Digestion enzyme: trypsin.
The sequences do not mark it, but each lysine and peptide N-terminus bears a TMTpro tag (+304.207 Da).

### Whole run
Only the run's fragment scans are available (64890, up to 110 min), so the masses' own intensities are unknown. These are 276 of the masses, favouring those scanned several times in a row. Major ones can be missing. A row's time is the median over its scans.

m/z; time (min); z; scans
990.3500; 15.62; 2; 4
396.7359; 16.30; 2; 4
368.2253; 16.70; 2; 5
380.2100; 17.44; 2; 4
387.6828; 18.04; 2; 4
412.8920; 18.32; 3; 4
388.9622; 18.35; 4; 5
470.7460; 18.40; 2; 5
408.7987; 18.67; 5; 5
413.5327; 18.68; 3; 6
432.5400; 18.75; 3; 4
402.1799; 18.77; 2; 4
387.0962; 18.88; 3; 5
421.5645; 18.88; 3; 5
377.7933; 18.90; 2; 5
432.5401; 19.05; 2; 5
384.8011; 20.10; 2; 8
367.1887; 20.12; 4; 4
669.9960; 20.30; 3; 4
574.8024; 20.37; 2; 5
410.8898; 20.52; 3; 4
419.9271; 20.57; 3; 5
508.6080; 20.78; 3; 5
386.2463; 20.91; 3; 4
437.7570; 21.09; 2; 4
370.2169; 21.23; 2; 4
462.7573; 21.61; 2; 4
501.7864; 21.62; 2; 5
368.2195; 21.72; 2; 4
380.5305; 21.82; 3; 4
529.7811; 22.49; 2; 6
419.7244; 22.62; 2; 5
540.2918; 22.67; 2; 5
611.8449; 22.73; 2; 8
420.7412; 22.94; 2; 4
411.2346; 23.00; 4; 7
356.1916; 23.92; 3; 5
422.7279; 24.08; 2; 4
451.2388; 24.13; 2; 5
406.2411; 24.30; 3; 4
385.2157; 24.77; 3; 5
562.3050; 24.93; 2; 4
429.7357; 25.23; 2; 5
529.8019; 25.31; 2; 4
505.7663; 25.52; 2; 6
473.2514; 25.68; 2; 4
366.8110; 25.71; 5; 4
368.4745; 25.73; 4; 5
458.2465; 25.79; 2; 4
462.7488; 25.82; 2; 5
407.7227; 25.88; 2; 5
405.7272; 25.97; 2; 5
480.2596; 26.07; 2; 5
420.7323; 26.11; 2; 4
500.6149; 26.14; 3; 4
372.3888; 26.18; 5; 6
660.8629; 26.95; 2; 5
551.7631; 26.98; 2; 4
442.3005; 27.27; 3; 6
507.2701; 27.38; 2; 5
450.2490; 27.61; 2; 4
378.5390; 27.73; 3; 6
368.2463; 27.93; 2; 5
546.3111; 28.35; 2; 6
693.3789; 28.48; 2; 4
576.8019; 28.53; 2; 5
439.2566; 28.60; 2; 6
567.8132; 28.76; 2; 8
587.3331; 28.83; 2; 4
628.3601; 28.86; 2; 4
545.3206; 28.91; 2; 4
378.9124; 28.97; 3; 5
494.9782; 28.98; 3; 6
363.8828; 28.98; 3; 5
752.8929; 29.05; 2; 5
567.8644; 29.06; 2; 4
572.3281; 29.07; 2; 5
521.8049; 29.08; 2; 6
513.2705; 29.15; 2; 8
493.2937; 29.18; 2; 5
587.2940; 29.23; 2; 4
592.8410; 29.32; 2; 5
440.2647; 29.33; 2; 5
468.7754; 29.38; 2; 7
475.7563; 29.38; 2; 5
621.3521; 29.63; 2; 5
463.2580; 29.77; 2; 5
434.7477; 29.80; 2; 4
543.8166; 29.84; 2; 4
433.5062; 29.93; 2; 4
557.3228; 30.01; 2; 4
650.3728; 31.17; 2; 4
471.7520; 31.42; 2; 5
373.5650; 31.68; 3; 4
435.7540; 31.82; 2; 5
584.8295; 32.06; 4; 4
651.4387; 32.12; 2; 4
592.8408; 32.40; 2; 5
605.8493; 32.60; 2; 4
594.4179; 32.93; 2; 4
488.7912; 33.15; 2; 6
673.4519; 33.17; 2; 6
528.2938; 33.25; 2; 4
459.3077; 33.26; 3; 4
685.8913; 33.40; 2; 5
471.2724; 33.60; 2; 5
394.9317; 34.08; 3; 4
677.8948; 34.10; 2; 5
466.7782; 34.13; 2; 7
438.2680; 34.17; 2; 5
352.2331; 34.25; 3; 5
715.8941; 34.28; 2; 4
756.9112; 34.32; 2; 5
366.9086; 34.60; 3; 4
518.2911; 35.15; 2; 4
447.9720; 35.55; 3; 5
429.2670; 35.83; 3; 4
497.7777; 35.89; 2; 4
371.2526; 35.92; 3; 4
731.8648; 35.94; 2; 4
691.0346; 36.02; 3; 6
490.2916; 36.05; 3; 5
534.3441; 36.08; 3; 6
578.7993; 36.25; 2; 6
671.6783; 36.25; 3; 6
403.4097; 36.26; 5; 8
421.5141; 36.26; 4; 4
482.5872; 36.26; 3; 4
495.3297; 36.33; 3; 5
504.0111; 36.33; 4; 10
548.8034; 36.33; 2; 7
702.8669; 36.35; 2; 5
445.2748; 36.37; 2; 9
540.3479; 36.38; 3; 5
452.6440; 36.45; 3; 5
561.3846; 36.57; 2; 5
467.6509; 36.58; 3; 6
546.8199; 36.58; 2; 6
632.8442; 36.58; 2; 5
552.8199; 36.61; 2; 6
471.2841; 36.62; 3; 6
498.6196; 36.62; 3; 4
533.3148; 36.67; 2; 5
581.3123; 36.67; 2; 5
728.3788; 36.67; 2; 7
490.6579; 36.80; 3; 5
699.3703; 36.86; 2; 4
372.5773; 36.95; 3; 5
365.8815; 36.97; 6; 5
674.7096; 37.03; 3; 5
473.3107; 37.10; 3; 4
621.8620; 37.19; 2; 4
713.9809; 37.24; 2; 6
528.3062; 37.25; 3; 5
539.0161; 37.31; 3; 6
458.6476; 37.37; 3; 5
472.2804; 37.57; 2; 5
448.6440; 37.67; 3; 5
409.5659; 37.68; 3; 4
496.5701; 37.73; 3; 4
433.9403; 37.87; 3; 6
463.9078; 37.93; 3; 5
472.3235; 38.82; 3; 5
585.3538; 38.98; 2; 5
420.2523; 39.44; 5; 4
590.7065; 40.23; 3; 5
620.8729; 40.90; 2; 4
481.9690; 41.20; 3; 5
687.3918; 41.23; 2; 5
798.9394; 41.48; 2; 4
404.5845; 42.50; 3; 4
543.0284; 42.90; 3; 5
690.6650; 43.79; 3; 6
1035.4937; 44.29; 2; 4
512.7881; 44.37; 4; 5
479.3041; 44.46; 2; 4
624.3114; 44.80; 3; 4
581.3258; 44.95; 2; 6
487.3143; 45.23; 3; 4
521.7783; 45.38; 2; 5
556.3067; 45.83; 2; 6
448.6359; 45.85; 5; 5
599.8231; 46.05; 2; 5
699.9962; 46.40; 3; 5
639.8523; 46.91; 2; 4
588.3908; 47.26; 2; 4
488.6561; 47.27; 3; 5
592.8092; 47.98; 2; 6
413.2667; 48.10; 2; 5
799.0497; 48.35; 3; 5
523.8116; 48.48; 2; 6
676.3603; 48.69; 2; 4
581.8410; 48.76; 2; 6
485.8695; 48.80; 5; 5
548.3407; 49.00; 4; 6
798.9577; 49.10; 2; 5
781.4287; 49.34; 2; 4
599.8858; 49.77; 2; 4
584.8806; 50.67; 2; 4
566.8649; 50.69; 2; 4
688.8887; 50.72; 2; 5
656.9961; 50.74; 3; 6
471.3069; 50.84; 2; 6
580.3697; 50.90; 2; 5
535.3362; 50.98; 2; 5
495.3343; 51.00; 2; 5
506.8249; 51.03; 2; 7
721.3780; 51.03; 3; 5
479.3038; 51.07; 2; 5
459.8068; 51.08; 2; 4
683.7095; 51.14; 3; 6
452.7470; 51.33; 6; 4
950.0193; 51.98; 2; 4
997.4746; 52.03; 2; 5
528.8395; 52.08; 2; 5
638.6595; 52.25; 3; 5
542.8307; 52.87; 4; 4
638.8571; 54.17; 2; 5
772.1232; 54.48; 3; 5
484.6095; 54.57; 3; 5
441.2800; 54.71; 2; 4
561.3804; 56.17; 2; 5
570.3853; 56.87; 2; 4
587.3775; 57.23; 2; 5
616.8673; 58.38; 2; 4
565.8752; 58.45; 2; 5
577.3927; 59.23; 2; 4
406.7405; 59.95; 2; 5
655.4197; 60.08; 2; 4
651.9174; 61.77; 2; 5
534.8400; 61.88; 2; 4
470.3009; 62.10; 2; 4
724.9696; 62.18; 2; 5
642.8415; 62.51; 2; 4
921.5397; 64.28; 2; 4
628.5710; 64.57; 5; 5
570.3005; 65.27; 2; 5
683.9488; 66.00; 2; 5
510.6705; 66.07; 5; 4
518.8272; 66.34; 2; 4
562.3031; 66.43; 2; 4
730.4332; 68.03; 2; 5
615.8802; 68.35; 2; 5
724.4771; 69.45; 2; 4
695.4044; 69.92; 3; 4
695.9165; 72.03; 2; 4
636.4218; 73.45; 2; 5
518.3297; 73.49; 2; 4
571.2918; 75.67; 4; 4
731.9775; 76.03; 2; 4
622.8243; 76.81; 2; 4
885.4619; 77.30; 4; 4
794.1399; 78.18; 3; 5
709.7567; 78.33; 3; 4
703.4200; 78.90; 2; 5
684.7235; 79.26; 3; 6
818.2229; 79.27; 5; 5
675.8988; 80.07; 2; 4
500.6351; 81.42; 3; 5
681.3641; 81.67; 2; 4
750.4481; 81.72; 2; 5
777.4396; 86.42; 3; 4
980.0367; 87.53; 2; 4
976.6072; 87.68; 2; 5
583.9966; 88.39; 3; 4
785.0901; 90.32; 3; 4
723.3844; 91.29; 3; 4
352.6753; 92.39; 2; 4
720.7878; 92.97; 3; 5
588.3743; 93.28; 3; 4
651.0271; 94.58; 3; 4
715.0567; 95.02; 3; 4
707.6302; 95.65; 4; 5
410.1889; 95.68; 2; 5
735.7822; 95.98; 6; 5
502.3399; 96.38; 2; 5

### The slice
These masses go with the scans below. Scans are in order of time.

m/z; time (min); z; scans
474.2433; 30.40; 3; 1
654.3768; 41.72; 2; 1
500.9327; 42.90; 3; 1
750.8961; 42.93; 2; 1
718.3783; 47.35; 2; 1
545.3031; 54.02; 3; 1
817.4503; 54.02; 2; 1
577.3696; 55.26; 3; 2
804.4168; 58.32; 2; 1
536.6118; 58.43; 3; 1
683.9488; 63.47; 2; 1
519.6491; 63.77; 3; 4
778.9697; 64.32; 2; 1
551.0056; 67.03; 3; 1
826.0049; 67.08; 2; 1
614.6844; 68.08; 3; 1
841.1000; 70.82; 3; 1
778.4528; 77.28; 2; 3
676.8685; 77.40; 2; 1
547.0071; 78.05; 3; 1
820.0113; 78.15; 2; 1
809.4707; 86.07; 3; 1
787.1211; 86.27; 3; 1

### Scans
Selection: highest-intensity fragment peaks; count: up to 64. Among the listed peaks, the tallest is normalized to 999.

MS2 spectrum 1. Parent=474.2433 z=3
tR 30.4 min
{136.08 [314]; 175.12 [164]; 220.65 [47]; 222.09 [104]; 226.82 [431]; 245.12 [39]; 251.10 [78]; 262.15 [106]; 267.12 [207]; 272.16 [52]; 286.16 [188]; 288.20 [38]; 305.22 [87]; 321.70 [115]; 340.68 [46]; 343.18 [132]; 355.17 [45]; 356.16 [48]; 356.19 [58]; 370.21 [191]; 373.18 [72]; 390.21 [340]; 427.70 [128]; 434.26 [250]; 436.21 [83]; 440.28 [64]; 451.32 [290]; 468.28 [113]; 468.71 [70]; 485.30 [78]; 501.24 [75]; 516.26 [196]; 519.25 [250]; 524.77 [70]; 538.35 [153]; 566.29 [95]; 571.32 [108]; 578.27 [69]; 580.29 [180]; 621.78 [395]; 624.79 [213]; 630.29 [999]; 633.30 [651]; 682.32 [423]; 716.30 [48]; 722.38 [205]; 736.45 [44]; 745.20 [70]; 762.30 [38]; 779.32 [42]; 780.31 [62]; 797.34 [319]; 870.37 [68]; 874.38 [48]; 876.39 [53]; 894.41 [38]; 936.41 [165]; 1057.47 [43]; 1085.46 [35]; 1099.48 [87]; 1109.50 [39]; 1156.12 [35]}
Candidate: YRDYEQSR
Confidence: 0.99
Matched peaks:
ion	m/z
y_5	682.32
y_3	390.21
y_6	797.34
Imm-Y	136.08
y_4	519.25
b_3-NH3	722.38
b_5 2+	516.26
b_3 2+	370.21
b_6 2+	580.29
y_7-NH3	936.41
y_1	175.12
b_1	468.28
y_2	262.15
tag ion	305.22
y_4-H2O	501.24
y_3-NH3	373.18
y_7-NH3 2+	468.71
a_1	440.28
y_6-NH3	780.31
y_2-NH3	245.12

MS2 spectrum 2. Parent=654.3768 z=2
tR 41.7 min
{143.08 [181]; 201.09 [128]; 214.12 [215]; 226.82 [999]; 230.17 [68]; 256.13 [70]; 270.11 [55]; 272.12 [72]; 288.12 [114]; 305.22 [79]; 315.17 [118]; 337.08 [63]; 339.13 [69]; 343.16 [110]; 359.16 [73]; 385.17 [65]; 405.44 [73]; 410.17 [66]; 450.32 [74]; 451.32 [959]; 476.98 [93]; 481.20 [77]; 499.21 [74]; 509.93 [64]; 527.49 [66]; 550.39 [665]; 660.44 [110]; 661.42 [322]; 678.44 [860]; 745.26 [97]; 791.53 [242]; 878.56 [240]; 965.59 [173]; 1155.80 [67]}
Candidate: no reliable match

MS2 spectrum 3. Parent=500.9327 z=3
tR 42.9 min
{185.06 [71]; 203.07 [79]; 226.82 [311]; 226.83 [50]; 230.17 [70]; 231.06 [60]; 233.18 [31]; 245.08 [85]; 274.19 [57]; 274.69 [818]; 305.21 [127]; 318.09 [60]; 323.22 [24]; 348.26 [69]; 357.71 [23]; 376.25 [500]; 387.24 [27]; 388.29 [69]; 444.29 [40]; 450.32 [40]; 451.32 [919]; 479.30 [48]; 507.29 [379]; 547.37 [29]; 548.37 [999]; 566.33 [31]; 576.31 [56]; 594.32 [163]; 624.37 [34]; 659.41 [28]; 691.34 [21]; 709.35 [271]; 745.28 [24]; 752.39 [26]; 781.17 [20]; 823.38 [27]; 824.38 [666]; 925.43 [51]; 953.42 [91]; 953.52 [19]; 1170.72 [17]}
Candidate: AMSDDEPK
Confidence: 0.99
Matched peaks:
ion	m/z
y_2	548.37
y_1	451.32
y_2 2+	274.69
b_5	824.38
b_1	376.25
b_2	507.29
b_4	709.35
b_3	594.32
tag ion	305.21
b_6	953.42
int(DE)	245.08
int(SD)	203.07
int(SD-H2O)	185.06
a_1	348.26
int(SDD)	318.09
int(DD)	231.06
b_3-H2O	576.31
a_6	925.43
a_2	479.30
a_3	566.33
y_3-H2O	659.41
b_4-H2O	691.34

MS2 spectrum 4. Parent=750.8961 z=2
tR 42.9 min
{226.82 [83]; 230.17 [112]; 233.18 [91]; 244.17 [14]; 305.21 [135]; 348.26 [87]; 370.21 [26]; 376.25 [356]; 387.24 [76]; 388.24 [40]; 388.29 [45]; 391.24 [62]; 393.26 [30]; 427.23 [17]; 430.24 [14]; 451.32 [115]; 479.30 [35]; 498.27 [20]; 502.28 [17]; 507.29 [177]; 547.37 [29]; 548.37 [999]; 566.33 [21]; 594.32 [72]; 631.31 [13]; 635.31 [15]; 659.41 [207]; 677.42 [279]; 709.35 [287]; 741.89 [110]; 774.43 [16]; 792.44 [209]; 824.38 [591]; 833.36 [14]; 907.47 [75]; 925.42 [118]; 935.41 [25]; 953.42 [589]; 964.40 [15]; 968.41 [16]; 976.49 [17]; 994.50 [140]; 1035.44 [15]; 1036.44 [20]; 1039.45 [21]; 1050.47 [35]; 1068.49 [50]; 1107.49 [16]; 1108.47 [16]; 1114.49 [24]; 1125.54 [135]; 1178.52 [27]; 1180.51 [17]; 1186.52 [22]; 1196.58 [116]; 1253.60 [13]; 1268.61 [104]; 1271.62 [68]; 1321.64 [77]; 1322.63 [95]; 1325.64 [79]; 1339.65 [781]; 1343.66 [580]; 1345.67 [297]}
Same neutral mass as scan 3, in a different charge state and at about the same time. Shared peaks include that scan's b_1, b_2, b_3, b_4, b_5, b_6, y_1 and y_2.
Candidate: AMSDDEPK
Confidence: 0.99
Matched peaks:
ion	m/z
y_2	548.37
b_5	824.38
b_6	953.42
b_1	376.25
b_4	709.35
y_3	677.42
y_4	792.44
y_3-H2O	659.41
b_2	507.29
y_6	994.50
y_7	1125.54
tag ion	305.21
a_6	925.42
y_1	451.32
precursor-H2O 2+	741.89
a_1	348.26
y_5	907.47
b_3	594.32
a_2	479.30
b_7	1050.47
b_6-H2O	935.41
a_3	566.33
y_6-H2O	976.49
y_4-H2O	774.43

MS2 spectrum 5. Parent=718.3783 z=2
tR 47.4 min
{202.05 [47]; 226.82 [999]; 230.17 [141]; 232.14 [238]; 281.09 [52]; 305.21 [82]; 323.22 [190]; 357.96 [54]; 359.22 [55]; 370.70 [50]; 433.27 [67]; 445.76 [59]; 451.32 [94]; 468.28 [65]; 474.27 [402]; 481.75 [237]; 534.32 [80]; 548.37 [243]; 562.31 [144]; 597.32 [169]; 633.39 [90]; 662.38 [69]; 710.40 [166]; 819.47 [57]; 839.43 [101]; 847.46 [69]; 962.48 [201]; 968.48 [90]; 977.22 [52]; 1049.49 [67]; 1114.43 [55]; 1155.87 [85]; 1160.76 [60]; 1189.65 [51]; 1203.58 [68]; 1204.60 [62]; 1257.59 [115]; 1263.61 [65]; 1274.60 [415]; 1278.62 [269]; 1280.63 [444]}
Candidate: YEIHDIEGR
Confidence: 0.99
Matched peaks:
ion	m/z
y_4	474.27
y_2	232.14
b_5 2+	481.75
b_5	962.48
b_2	597.32
b_3	710.40
y_7	839.43
y_8	968.48
tag ion	305.21
b_4	847.46
b_1	468.28
b_7	1204.60
a_4	819.47

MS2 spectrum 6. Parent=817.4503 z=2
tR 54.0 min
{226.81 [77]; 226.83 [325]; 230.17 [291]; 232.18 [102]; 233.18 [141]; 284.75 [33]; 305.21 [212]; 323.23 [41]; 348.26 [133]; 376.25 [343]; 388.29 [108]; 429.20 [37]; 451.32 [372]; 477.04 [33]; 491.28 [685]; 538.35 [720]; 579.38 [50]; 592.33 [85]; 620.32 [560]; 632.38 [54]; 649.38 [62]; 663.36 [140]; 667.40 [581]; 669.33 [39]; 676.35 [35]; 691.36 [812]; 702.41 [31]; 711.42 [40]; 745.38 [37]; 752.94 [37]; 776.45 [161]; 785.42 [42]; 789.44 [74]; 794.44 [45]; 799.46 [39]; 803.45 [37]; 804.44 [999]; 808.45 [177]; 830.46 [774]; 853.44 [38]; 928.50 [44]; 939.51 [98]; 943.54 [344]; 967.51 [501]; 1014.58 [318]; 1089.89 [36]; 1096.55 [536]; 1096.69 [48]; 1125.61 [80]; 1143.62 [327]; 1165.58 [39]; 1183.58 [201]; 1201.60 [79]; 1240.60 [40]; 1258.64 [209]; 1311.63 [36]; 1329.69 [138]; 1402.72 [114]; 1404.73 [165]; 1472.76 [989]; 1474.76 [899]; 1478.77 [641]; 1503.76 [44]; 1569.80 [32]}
Candidate: ADEALYESK
Confidence: 0.99
Matched peaks:
ion	m/z
b_5	804.44
b_4	691.36
y_4	830.46
y_2	538.35
b_2	491.28
y_3	667.40
b_3	620.32
b_7	1096.55
b_6	967.51
y_1	451.32
y_5	943.54
b_1	376.25
y_7	1143.62
y_6	1014.58
tag ion	305.21
y_8	1258.64
b_8	1183.58
precursor-H2O 2+	808.45
a_5	776.45
a_4	663.36
a_1	348.26
a_6	939.51
a_3	592.33
y_7-H2O	1125.61
y_3-H2O	649.38
b_8-H2O	1165.58
int(DEAL)	429.20

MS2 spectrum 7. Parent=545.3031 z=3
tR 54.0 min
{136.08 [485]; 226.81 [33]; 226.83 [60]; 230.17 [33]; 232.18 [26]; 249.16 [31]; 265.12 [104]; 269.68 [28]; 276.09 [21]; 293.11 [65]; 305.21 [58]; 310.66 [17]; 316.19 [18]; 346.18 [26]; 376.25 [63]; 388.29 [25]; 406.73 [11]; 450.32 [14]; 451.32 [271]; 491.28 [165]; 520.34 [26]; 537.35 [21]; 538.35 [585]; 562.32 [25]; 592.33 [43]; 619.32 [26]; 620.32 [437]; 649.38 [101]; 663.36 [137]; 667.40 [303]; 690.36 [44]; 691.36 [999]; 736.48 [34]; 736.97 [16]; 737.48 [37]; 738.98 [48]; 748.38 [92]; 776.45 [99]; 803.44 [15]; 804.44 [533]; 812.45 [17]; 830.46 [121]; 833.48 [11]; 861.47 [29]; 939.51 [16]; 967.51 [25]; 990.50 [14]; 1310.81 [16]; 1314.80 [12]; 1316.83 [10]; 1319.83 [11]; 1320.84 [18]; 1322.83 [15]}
Same neutral mass as scan 6, at another charge and at about the same time. Recurring here: scan 6's b_3, b_4, b_5, b_6, y_1, y_2, y_3 and y_4.
Candidate: ADEALYESK
Confidence: 0.99
Matched peaks:
ion	m/z
b_4	691.36
y_2	538.35
b_5	804.44
Imm-Y	136.08
b_3	620.32
y_3	667.40
y_1	451.32
b_2	491.28
a_4	663.36
y_4	830.46
int(YE-CO)	265.12
y_3-H2O	649.38
a_5	776.45
int(YE)	293.11
b_1	376.25
tag ion	305.21
a_3	592.33
y_2 2+	269.68
y_2-H2O	520.34
b_6	967.51
y_4-H2O	812.45
a_6	939.51
y_4-H2O 2+	406.73

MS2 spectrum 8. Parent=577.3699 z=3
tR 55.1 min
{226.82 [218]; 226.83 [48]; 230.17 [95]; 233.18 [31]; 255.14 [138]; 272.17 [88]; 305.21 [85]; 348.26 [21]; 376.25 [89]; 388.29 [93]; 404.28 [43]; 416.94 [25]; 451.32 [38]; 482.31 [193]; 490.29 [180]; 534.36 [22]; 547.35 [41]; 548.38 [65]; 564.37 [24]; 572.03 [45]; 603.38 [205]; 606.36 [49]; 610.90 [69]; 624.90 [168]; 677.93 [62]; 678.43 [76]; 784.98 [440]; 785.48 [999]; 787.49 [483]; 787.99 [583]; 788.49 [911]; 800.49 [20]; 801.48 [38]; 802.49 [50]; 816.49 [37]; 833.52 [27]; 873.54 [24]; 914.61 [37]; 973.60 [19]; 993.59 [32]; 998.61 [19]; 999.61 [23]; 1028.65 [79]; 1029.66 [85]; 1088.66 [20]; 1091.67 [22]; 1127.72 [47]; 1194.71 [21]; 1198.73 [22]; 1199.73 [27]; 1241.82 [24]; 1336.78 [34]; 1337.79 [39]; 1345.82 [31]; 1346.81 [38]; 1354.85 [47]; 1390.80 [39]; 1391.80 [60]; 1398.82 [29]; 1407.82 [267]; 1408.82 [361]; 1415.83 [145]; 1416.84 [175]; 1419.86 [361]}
Candidate: ANLVNKPLPR
Confidence: 0.99
Matched peaks:
ion	m/z
a_5	788.49
b_3	603.38
y_4	482.31
b_2	490.29
b_6 2+	624.90
y_2-NH3	255.14
b_1	376.25
y_2	272.17
y_6 isotope	1029.66
tag ion	305.21
y_6	1028.65
y_9 2+ isotope	678.43
y_9 2+	677.93
y_9	1354.85
y_7	1127.72
y_5	914.61
b_5	816.49
y_7 2+	564.37
a_1	348.26

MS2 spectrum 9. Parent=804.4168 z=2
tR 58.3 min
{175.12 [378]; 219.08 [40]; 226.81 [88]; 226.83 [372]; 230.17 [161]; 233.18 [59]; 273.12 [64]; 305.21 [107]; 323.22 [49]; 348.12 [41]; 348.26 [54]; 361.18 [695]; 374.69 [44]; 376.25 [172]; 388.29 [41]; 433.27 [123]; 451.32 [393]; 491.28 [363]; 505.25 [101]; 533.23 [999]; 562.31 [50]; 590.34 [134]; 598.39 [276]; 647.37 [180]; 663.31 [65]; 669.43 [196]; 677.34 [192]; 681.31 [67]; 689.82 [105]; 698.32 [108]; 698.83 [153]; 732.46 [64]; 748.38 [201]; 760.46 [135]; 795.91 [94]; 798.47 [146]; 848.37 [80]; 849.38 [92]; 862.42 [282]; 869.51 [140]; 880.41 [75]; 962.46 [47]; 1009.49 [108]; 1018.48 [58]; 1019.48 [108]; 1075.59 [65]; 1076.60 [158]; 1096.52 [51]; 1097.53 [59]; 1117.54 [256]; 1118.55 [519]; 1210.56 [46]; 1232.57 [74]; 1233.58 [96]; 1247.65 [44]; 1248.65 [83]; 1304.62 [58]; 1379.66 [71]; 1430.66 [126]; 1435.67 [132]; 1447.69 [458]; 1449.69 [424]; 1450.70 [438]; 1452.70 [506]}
Candidate: ADVGISLDGDADR
Confidence: 0.99
Matched peaks:
ion	m/z
y_5	533.23
y_3	361.18
y_1	175.12
b_2	491.28
y_11	1117.54
b_4	647.37
b_1	376.25
b_5	760.46
b_3	590.34
tag ion	305.21
y_12 isotope	1233.58
precursor-NH3 2+	795.91
y_8	848.37
y_12	1232.57
b_8	1075.59
a_5	732.46
y_2-NH3	273.12
y_10	1018.48
a_1	348.26
b_10	1247.65
Probably co-isolated: QEDANFSNNAM(+15.99)AEAFK (3+), giving y_1 451.32, b_2 562.31, y_2 598.39, y_3 669.43, b_3 677.34, b_4 748.38, y_4 798.47, b_5 862.42, y_5 869.51, b_6 1009.49, b_7 1096.52, b_8 1210.56

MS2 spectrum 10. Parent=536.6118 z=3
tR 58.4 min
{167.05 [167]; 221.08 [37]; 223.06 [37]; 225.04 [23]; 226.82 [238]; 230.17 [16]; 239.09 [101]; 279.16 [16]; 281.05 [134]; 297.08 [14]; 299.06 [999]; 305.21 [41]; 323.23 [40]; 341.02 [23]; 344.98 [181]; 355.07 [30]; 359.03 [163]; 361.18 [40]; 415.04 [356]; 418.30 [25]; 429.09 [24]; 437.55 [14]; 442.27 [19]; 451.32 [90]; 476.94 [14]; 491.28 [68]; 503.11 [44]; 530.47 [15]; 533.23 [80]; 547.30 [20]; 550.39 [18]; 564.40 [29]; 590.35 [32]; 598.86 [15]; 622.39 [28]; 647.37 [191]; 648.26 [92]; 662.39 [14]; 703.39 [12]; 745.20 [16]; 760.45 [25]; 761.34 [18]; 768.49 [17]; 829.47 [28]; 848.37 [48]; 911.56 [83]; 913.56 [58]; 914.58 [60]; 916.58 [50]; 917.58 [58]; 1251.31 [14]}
The same neutral mass as scan 9, at another charge and at about the same time. The peaks in common include scan 9's b_2, b_3, b_4, b_5, y_3, y_5 and y_8.
Candidate: ADVGISLDGDADR
Confidence: 0.99
Matched peaks:
ion	m/z
b_4	647.37
y_6	648.26
y_5	533.23
b_2	491.28
y_8	848.37
tag ion	305.21
y_3	361.18
b_3	590.35
b_6-H2O	829.47
b_5	760.45
y_7	761.34

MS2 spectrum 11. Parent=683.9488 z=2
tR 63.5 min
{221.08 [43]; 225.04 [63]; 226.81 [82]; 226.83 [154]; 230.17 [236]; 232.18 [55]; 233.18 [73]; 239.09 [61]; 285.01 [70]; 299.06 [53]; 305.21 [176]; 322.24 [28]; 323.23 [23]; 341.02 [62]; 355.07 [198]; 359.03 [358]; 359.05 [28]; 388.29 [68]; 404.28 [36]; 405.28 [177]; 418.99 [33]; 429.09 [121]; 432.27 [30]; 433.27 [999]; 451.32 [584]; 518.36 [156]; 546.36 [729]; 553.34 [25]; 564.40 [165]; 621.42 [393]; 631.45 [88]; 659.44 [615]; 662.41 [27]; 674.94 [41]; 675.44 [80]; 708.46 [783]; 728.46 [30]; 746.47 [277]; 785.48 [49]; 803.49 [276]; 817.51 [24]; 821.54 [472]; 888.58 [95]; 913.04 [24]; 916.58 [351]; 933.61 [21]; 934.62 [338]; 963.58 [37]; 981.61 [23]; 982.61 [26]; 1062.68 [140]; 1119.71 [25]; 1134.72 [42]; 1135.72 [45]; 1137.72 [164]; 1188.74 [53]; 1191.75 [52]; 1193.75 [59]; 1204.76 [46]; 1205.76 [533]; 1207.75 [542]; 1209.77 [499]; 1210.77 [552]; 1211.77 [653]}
Candidate: QIISGIK
Confidence: 0.90
Matched peaks:
ion	m/z
b_1	433.27
y_4	708.46
b_2	546.36
b_3	659.44
y_1	451.32
y_5	821.54
y_3	621.42
b_6	916.58
y_6	934.62
b_4	746.47
b_5	803.49
a_1	405.28
tag ion	305.21
y_2	564.40
a_2	518.36
a_6	888.58
a_3	631.45
precursor-NH3 2+	675.44
b_5-H2O	785.48
precursor-H2O 2+	674.94
b_4-H2O	728.46

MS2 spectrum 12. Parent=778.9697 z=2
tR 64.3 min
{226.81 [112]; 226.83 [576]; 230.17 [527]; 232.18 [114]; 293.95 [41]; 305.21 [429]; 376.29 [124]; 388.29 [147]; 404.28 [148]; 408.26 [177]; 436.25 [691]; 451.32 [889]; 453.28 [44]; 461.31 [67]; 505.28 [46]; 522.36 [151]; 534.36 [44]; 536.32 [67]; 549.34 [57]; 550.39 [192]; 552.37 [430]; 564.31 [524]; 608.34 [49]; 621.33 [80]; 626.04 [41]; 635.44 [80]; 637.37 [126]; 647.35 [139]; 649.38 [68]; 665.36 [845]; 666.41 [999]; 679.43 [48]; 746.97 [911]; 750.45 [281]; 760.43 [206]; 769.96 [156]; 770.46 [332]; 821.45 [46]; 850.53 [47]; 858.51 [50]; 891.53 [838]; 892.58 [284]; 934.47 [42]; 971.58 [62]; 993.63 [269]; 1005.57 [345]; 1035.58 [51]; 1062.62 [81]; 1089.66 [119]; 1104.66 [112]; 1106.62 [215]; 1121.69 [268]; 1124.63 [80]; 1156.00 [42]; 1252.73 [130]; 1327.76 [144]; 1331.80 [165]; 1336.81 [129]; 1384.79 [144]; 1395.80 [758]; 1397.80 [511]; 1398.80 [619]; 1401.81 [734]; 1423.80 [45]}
Candidate: MQTIINTK
Confidence: 0.99
Matched peaks:
ion	m/z
y_3	666.41
y_1	451.32
b_3	665.36
b_5	891.53
b_1	436.25
b_2	564.31
y_2	552.37
tag ion	305.21
b_6	1005.57
precursor-NH3 2+	770.46
y_5	892.58
y_6	993.63
y_7	1121.69
b_7	1106.62
b_4-H2O	760.43
a_1	408.26
precursor-H2O 2+	769.96
b_3-H2O	647.35
a_3	637.37
y_7-NH3	1104.66
y_3-NH3	649.38
a_2	536.32
y_2-H2O	534.36
Probably co-isolated: VGM(+15.99)VNTLAK (2+), giving b_2 461.31, y_2 522.36, b_3 608.34, y_3 635.44, b_5 821.45, y_5 850.53, b_7 1035.58

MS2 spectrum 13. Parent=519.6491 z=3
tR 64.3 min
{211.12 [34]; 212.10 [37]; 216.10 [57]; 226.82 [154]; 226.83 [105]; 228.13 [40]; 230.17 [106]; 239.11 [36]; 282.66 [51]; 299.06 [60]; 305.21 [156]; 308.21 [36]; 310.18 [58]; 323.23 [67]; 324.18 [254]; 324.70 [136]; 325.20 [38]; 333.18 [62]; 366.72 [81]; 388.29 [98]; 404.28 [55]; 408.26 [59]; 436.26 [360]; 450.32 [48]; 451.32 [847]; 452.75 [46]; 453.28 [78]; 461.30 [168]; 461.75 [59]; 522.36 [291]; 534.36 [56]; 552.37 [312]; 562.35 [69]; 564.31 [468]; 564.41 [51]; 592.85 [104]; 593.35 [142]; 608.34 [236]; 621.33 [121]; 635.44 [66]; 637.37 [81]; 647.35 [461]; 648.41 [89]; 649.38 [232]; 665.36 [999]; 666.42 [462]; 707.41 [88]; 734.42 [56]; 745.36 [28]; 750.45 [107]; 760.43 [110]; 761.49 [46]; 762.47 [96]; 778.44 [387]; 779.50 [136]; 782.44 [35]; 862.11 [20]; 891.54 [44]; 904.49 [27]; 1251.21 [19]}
Same neutral mass as scan 12, at another charge and at about the same time. The peaks in common include that scan's b_1, b_2, b_3, b_5, y_1, y_2 and y_3.
Candidate: MQTIINTK
Confidence: 0.99
Matched peaks:
ion	m/z
b_3	665.36
y_1	451.32
b_2	564.31
y_3	666.42
b_3-H2O	647.35
b_4	778.44
b_1	436.26
y_2	552.37
y_3-NH3	649.38
tag ion	305.21
y_3-H2O 2+	324.70
b_4-H2O	760.43
a_4	750.45
y_4-NH3	762.47
a_3	637.37
a_1	408.26
int(NT)	216.10
y_2-H2O	534.36
y_4-H2O	761.49
b_5	891.54
int(IN)	228.13
y_3-NH3 2+	325.20

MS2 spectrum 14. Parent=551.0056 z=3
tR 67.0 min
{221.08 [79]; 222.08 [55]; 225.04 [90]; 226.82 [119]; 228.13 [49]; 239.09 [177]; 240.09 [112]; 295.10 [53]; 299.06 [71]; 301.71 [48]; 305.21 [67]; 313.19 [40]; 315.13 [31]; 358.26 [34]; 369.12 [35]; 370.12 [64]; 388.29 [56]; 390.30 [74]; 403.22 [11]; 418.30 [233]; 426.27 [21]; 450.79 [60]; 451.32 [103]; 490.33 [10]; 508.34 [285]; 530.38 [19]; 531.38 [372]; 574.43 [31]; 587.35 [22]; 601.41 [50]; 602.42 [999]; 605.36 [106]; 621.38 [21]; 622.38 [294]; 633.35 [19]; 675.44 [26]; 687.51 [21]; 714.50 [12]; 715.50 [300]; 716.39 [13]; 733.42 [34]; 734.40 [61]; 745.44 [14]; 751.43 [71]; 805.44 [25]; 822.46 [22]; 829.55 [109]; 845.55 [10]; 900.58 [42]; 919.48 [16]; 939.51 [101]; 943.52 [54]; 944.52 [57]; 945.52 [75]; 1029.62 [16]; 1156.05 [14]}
Candidate: LIAINAENGK
Confidence: 0.99
Matched peaks:
ion	m/z
b_3	602.42
b_2	531.38
b_4	715.50
y_3	622.38
y_2	508.34
b_1	418.30
b_5	829.55
y_3-NH3	605.36
y_1	451.32
a_1	390.30
y_4	751.43
tag ion	305.21
y_4-NH3	734.40
int(IN)	228.13
b_6	900.58
y_4-H2O	733.42
int(NAE)	315.13
y_5-NH3	805.44
y_5	822.46
a_4	687.51
y_6-NH3	919.48
b_7	1029.62
y_5-NH3 2+	403.22
y_2-H2O	490.33

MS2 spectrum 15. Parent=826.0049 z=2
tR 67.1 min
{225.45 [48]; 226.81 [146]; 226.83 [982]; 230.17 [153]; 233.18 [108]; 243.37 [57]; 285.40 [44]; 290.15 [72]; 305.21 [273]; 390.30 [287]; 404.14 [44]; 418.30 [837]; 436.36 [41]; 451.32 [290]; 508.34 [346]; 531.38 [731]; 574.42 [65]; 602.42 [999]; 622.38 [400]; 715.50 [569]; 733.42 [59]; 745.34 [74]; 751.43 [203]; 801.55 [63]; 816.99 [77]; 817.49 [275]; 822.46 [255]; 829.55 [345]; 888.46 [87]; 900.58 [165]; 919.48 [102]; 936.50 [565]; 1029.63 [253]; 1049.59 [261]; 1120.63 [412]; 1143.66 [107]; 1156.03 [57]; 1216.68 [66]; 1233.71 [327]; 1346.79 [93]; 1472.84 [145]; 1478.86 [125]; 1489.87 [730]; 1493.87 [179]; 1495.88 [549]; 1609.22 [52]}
Same neutral mass as scan 14, at another charge and at about the same time. Shared peaks include that scan's b_5, b_6, b_7, y_1, y_2, y_3, y_4 and y_5.
Candidate: LIAINAENGK
Confidence: 0.99
Matched peaks:
ion	m/z
b_3	602.42
b_1	418.30
b_2	531.38
b_4	715.50
y_6	936.50
y_8	1120.63
y_3	622.38
y_2	508.34
b_5	829.55
y_9	1233.71
y_1	451.32
a_1	390.30
precursor-NH3 2+	817.49
tag ion	305.21
y_7	1049.59
y_5	822.46
b_7	1029.63
y_4	751.43
b_6	900.58
b_8	1143.66
y_6-NH3	919.48
precursor-H2O 2+	816.99
y_9-NH3	1216.68
a_3	574.42
a_5	801.55
y_4-H2O	733.42

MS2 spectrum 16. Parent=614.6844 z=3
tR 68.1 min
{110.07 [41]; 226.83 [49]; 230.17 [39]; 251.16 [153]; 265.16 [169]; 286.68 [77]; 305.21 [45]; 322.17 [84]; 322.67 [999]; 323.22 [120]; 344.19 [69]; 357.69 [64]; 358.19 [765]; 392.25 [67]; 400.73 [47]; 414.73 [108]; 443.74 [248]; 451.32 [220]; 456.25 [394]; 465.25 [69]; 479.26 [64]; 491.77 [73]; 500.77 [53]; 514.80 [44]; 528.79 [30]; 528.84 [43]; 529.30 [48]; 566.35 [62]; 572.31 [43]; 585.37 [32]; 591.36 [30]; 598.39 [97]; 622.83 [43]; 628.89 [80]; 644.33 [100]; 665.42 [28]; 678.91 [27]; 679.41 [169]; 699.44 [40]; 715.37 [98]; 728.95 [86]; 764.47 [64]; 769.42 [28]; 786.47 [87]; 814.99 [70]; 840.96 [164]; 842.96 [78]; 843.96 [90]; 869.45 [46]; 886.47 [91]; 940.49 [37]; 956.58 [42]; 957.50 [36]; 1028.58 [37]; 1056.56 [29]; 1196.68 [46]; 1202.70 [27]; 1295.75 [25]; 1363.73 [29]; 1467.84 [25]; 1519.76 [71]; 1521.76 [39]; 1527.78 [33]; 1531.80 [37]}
Candidate: RFYDAVSTFK
Confidence: 0.99
Matched peaks:
ion	m/z
b_4 2+	443.74
y_1	451.32
y_2	598.39
b_4	886.47
y_4	786.47
b_5 2+	479.26
b_4-NH3	869.45
tag ion	305.21
b_7 2+	572.31
b_8 2+	622.83
y_6	956.58
y_3	699.44
b_5-NH3	940.49
b_2-NH3	591.36
y_9-H2O	1363.73

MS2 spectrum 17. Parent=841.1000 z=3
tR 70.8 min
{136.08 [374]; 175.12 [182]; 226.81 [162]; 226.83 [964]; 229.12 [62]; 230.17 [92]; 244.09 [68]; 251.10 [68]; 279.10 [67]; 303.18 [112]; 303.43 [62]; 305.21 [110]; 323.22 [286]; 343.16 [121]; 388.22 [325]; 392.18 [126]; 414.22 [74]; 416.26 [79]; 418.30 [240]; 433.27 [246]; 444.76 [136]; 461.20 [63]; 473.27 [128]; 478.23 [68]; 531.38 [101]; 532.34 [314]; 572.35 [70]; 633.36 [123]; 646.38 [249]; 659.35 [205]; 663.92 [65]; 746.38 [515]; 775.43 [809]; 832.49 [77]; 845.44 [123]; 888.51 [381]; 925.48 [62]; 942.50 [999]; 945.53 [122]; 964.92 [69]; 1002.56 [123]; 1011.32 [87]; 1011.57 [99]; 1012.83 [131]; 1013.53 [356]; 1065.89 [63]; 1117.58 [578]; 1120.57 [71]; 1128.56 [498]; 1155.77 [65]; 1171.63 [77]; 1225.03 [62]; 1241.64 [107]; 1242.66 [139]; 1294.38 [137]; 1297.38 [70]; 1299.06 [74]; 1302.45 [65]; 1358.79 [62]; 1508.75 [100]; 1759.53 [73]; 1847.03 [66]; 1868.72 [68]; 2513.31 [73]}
Candidate: QVNELGGDYLDAPVSGGEIGAR
Confidence: 0.99
Matched peaks:
ion	m/z
y_10	942.50
b_4	775.43
b_8	1117.58
y_8	746.38
y_12	1128.56
b_5	888.51
Imm-Y	136.08
y_11	1013.53
b_2	532.34
b_3	646.38
b_1	433.27
y_7	659.35
y_1	175.12
int(DYL)	392.18
y_9	845.44
b_7	1002.56
b_6	945.53
int(VNE)	343.16
y_3	303.18
tag ion	305.21
y_13	1241.64
b_11	1508.75
y_4	416.26
int(NE)	244.09
int(DY-CO)	251.10
int(DY)	279.10
int(LD)	229.12
y_10-NH3	925.48

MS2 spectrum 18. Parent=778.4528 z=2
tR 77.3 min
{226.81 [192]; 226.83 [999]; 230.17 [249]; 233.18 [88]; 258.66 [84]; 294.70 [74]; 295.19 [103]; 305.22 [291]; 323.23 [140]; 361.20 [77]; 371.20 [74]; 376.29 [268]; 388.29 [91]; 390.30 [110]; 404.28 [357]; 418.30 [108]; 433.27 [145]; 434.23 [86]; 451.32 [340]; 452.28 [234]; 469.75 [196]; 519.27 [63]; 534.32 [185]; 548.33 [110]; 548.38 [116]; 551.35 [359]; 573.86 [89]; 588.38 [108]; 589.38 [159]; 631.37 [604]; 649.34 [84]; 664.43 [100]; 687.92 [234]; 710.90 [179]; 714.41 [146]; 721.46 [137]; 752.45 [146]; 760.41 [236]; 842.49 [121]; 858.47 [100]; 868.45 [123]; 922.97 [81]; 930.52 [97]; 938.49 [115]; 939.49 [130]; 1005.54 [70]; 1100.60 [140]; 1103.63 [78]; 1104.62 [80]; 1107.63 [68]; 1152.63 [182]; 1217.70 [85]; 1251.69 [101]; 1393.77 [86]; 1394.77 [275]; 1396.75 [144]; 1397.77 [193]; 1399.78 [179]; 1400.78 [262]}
Candidate: VFYKDIY
Confidence: 0.85
Other contenders: something unlisted, probability 0.15
Matched peaks:
ion	m/z
b_5 2+	631.37
b_2	551.35
b_1	404.28
tag ion	305.22
a_1	376.29
b_6 2+	687.92
y_6	1152.63
b_3	714.41
y_4	842.49
b_4 2+	573.86

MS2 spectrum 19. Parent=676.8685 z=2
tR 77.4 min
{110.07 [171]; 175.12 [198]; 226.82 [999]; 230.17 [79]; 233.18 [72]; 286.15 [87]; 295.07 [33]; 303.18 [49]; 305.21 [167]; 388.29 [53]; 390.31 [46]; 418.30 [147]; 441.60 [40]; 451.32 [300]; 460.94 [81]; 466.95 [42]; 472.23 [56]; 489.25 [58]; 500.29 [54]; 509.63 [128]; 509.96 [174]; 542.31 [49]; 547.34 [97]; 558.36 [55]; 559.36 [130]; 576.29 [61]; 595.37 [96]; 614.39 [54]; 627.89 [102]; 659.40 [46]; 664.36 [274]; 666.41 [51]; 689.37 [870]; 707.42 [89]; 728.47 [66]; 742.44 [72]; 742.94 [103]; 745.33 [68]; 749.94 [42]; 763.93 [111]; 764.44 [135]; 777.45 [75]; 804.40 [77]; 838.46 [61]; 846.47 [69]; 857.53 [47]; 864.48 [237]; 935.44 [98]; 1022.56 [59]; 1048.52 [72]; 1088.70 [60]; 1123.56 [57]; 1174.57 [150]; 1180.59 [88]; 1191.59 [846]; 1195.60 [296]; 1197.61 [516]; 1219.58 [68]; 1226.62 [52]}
Candidate: LMDLSWQR
Confidence: 0.99
Matched peaks:
ion	m/z
y_5	689.37
b_3	664.36
b_5	864.48
y_1	175.12
tag ion	305.21
b_1	418.30
y_7	935.44
y_2-NH3	286.15
y_6	804.40
b_4	777.45
b_5-H2O	846.47
y_4	576.29
y_3	489.25
y_3-NH3	472.23
y_2	303.18
a_1	390.31

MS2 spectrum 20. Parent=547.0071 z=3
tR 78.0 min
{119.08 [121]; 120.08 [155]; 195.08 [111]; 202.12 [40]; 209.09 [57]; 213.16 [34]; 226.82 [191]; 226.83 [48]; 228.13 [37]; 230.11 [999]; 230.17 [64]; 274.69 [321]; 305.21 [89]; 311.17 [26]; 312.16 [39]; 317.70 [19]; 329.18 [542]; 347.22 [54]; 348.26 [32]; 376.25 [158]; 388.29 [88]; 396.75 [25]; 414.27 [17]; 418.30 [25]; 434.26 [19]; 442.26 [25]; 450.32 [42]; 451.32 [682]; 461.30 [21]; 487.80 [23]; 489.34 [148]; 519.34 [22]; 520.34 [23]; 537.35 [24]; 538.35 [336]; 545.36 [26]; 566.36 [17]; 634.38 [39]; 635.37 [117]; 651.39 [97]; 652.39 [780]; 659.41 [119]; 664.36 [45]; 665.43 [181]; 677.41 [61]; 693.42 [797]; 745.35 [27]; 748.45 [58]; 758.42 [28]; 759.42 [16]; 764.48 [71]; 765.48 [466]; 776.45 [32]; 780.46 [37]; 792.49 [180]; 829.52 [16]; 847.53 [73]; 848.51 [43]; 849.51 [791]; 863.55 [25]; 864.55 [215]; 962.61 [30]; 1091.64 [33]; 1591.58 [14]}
Candidate: AIGFVGIEPK
Confidence: 0.99
Matched peaks:
ion	m/z
b_4	693.42
b_6	849.51
y_1	451.32
y_2 2+	274.69
a_4	665.43
b_5	792.49
b_1	376.25
Imm-F	120.08
b_2	489.34
y_3-H2O	659.41
tag ion	305.21
y_5	847.53
y_3	677.41
b_8	1091.64
a_1	348.26
b_7	962.61

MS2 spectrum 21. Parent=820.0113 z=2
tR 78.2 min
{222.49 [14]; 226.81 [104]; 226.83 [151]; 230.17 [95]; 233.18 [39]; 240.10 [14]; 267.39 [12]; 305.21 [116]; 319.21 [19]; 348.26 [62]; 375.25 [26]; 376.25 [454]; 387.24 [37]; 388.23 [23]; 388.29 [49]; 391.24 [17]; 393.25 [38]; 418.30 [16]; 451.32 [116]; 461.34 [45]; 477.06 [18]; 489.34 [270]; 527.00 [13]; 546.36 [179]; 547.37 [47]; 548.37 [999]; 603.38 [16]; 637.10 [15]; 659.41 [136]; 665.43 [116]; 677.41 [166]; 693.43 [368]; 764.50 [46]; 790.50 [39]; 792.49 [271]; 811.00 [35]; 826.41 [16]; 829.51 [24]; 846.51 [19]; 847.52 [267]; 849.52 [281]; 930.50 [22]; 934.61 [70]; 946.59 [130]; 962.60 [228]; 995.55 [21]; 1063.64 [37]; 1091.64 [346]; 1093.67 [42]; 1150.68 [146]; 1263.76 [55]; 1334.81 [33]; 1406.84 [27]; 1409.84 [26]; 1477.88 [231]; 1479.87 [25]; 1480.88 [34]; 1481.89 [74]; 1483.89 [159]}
Same neutral mass as scan 20, in a different charge state and at about the same time. Shared peaks include that scan's b_4, b_5, b_6, b_7, b_8, y_1, y_3 and y_5.
Candidate: AIGFVGIEPK
Confidence: 0.90
Matched peaks:
ion	m/z
y_2	548.37
b_1	376.25
b_4	693.43
b_8	1091.64
b_6	849.52
b_5	792.49
b_2	489.34
y_5	847.52
b_7	962.60
b_3	546.36
y_3	677.41
y_8	1150.68
y_3-H2O	659.41
y_6	946.59
tag ion	305.21
a_4	665.43
y_1	451.32
a_7	934.61
a_1	348.26
y_9	1263.76
a_5	764.50
a_2	461.34
y_7	1093.67
y_4	790.50
a_8	1063.64
precursor-H2O 2+	811.00
y_5-H2O	829.51

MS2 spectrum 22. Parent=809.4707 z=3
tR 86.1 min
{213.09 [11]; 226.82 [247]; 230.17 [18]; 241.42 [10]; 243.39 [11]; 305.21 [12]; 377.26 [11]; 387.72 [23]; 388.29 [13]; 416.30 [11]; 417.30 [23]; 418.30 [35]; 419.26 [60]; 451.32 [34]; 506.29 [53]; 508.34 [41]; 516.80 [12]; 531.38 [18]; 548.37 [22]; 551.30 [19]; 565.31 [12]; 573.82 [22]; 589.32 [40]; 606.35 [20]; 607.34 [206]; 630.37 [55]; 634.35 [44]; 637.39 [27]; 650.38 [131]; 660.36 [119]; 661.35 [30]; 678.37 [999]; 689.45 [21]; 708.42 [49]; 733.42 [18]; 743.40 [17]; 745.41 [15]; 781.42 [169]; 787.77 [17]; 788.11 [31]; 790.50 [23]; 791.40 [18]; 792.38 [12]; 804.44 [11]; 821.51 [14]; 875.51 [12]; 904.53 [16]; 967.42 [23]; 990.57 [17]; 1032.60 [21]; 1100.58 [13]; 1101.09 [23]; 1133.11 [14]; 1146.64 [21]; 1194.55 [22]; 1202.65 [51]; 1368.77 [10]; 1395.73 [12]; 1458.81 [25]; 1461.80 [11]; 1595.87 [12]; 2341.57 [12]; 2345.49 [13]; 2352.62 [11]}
Candidate: IISATNQNLAQFIAEGK
Confidence: 0.90
Matched peaks:
ion	m/z
y_4	708.42
y_2	508.34
b_1	418.30
y_1	451.32
y_3	637.39
b_11	1458.81
b_5	790.50
b_4	689.45
b_8	1146.64
b_7	1032.60
b_2	531.38
b_6	904.53
y_5	821.51
tag ion	305.21

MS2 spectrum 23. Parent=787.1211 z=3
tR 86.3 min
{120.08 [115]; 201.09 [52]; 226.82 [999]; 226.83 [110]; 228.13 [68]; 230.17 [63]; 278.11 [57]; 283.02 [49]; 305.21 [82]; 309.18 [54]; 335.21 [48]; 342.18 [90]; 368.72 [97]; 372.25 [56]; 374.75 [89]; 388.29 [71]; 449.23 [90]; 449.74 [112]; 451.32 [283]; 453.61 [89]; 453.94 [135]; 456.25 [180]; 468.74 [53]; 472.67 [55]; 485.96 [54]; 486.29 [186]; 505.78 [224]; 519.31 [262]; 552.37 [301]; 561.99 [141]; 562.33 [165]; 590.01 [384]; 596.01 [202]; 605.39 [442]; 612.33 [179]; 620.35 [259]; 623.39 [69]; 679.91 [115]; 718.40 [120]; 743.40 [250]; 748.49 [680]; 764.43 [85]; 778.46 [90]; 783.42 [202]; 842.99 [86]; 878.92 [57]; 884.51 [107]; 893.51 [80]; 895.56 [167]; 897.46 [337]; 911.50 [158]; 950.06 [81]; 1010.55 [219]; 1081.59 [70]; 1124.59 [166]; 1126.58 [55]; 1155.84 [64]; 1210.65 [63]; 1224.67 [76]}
Candidate: TDVYNLNVQLFPVTK
Confidence: 0.99
Matched peaks:
ion	m/z
y_4	748.49
b_5	897.46
y_2	552.37
y_1	451.32
b_3	620.35
b_6	1010.55
b_4	783.42
y_5	895.56
b_7	1124.59
Imm-F	120.08
int(NLN)	342.18
y_4 2+	374.75
tag ion	305.21

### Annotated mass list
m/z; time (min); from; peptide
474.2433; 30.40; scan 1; YRDYEQSR
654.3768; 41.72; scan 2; unassigned
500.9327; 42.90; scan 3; AMSDDEPK
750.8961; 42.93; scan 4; AMSDDEPK
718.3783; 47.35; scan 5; YEIHDIEGR
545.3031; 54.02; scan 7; ADEALYESK
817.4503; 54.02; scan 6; ADEALYESK
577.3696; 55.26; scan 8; ANLVNKPLPR
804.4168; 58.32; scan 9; ADVGISLDGDADR
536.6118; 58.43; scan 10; ADVGISLDGDADR
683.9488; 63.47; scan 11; QIISGIK
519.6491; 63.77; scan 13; MQTIINTK
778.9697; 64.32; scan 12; MQTIINTK
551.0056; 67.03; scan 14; LIAINAENGK
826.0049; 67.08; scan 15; LIAINAENGK
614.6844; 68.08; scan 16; RFYDAVSTFK
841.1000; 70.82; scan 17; QVNELGGDYLDAPVSGGEIGAR
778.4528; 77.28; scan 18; VFYKDIY
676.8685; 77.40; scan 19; LMDLSWQR
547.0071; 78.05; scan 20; AIGFVGIEPK
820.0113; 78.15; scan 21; AIGFVGIEPK
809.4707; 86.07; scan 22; IISATNQNLAQFIAEGK
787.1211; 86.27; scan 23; TDVYNLNVQLFPVTK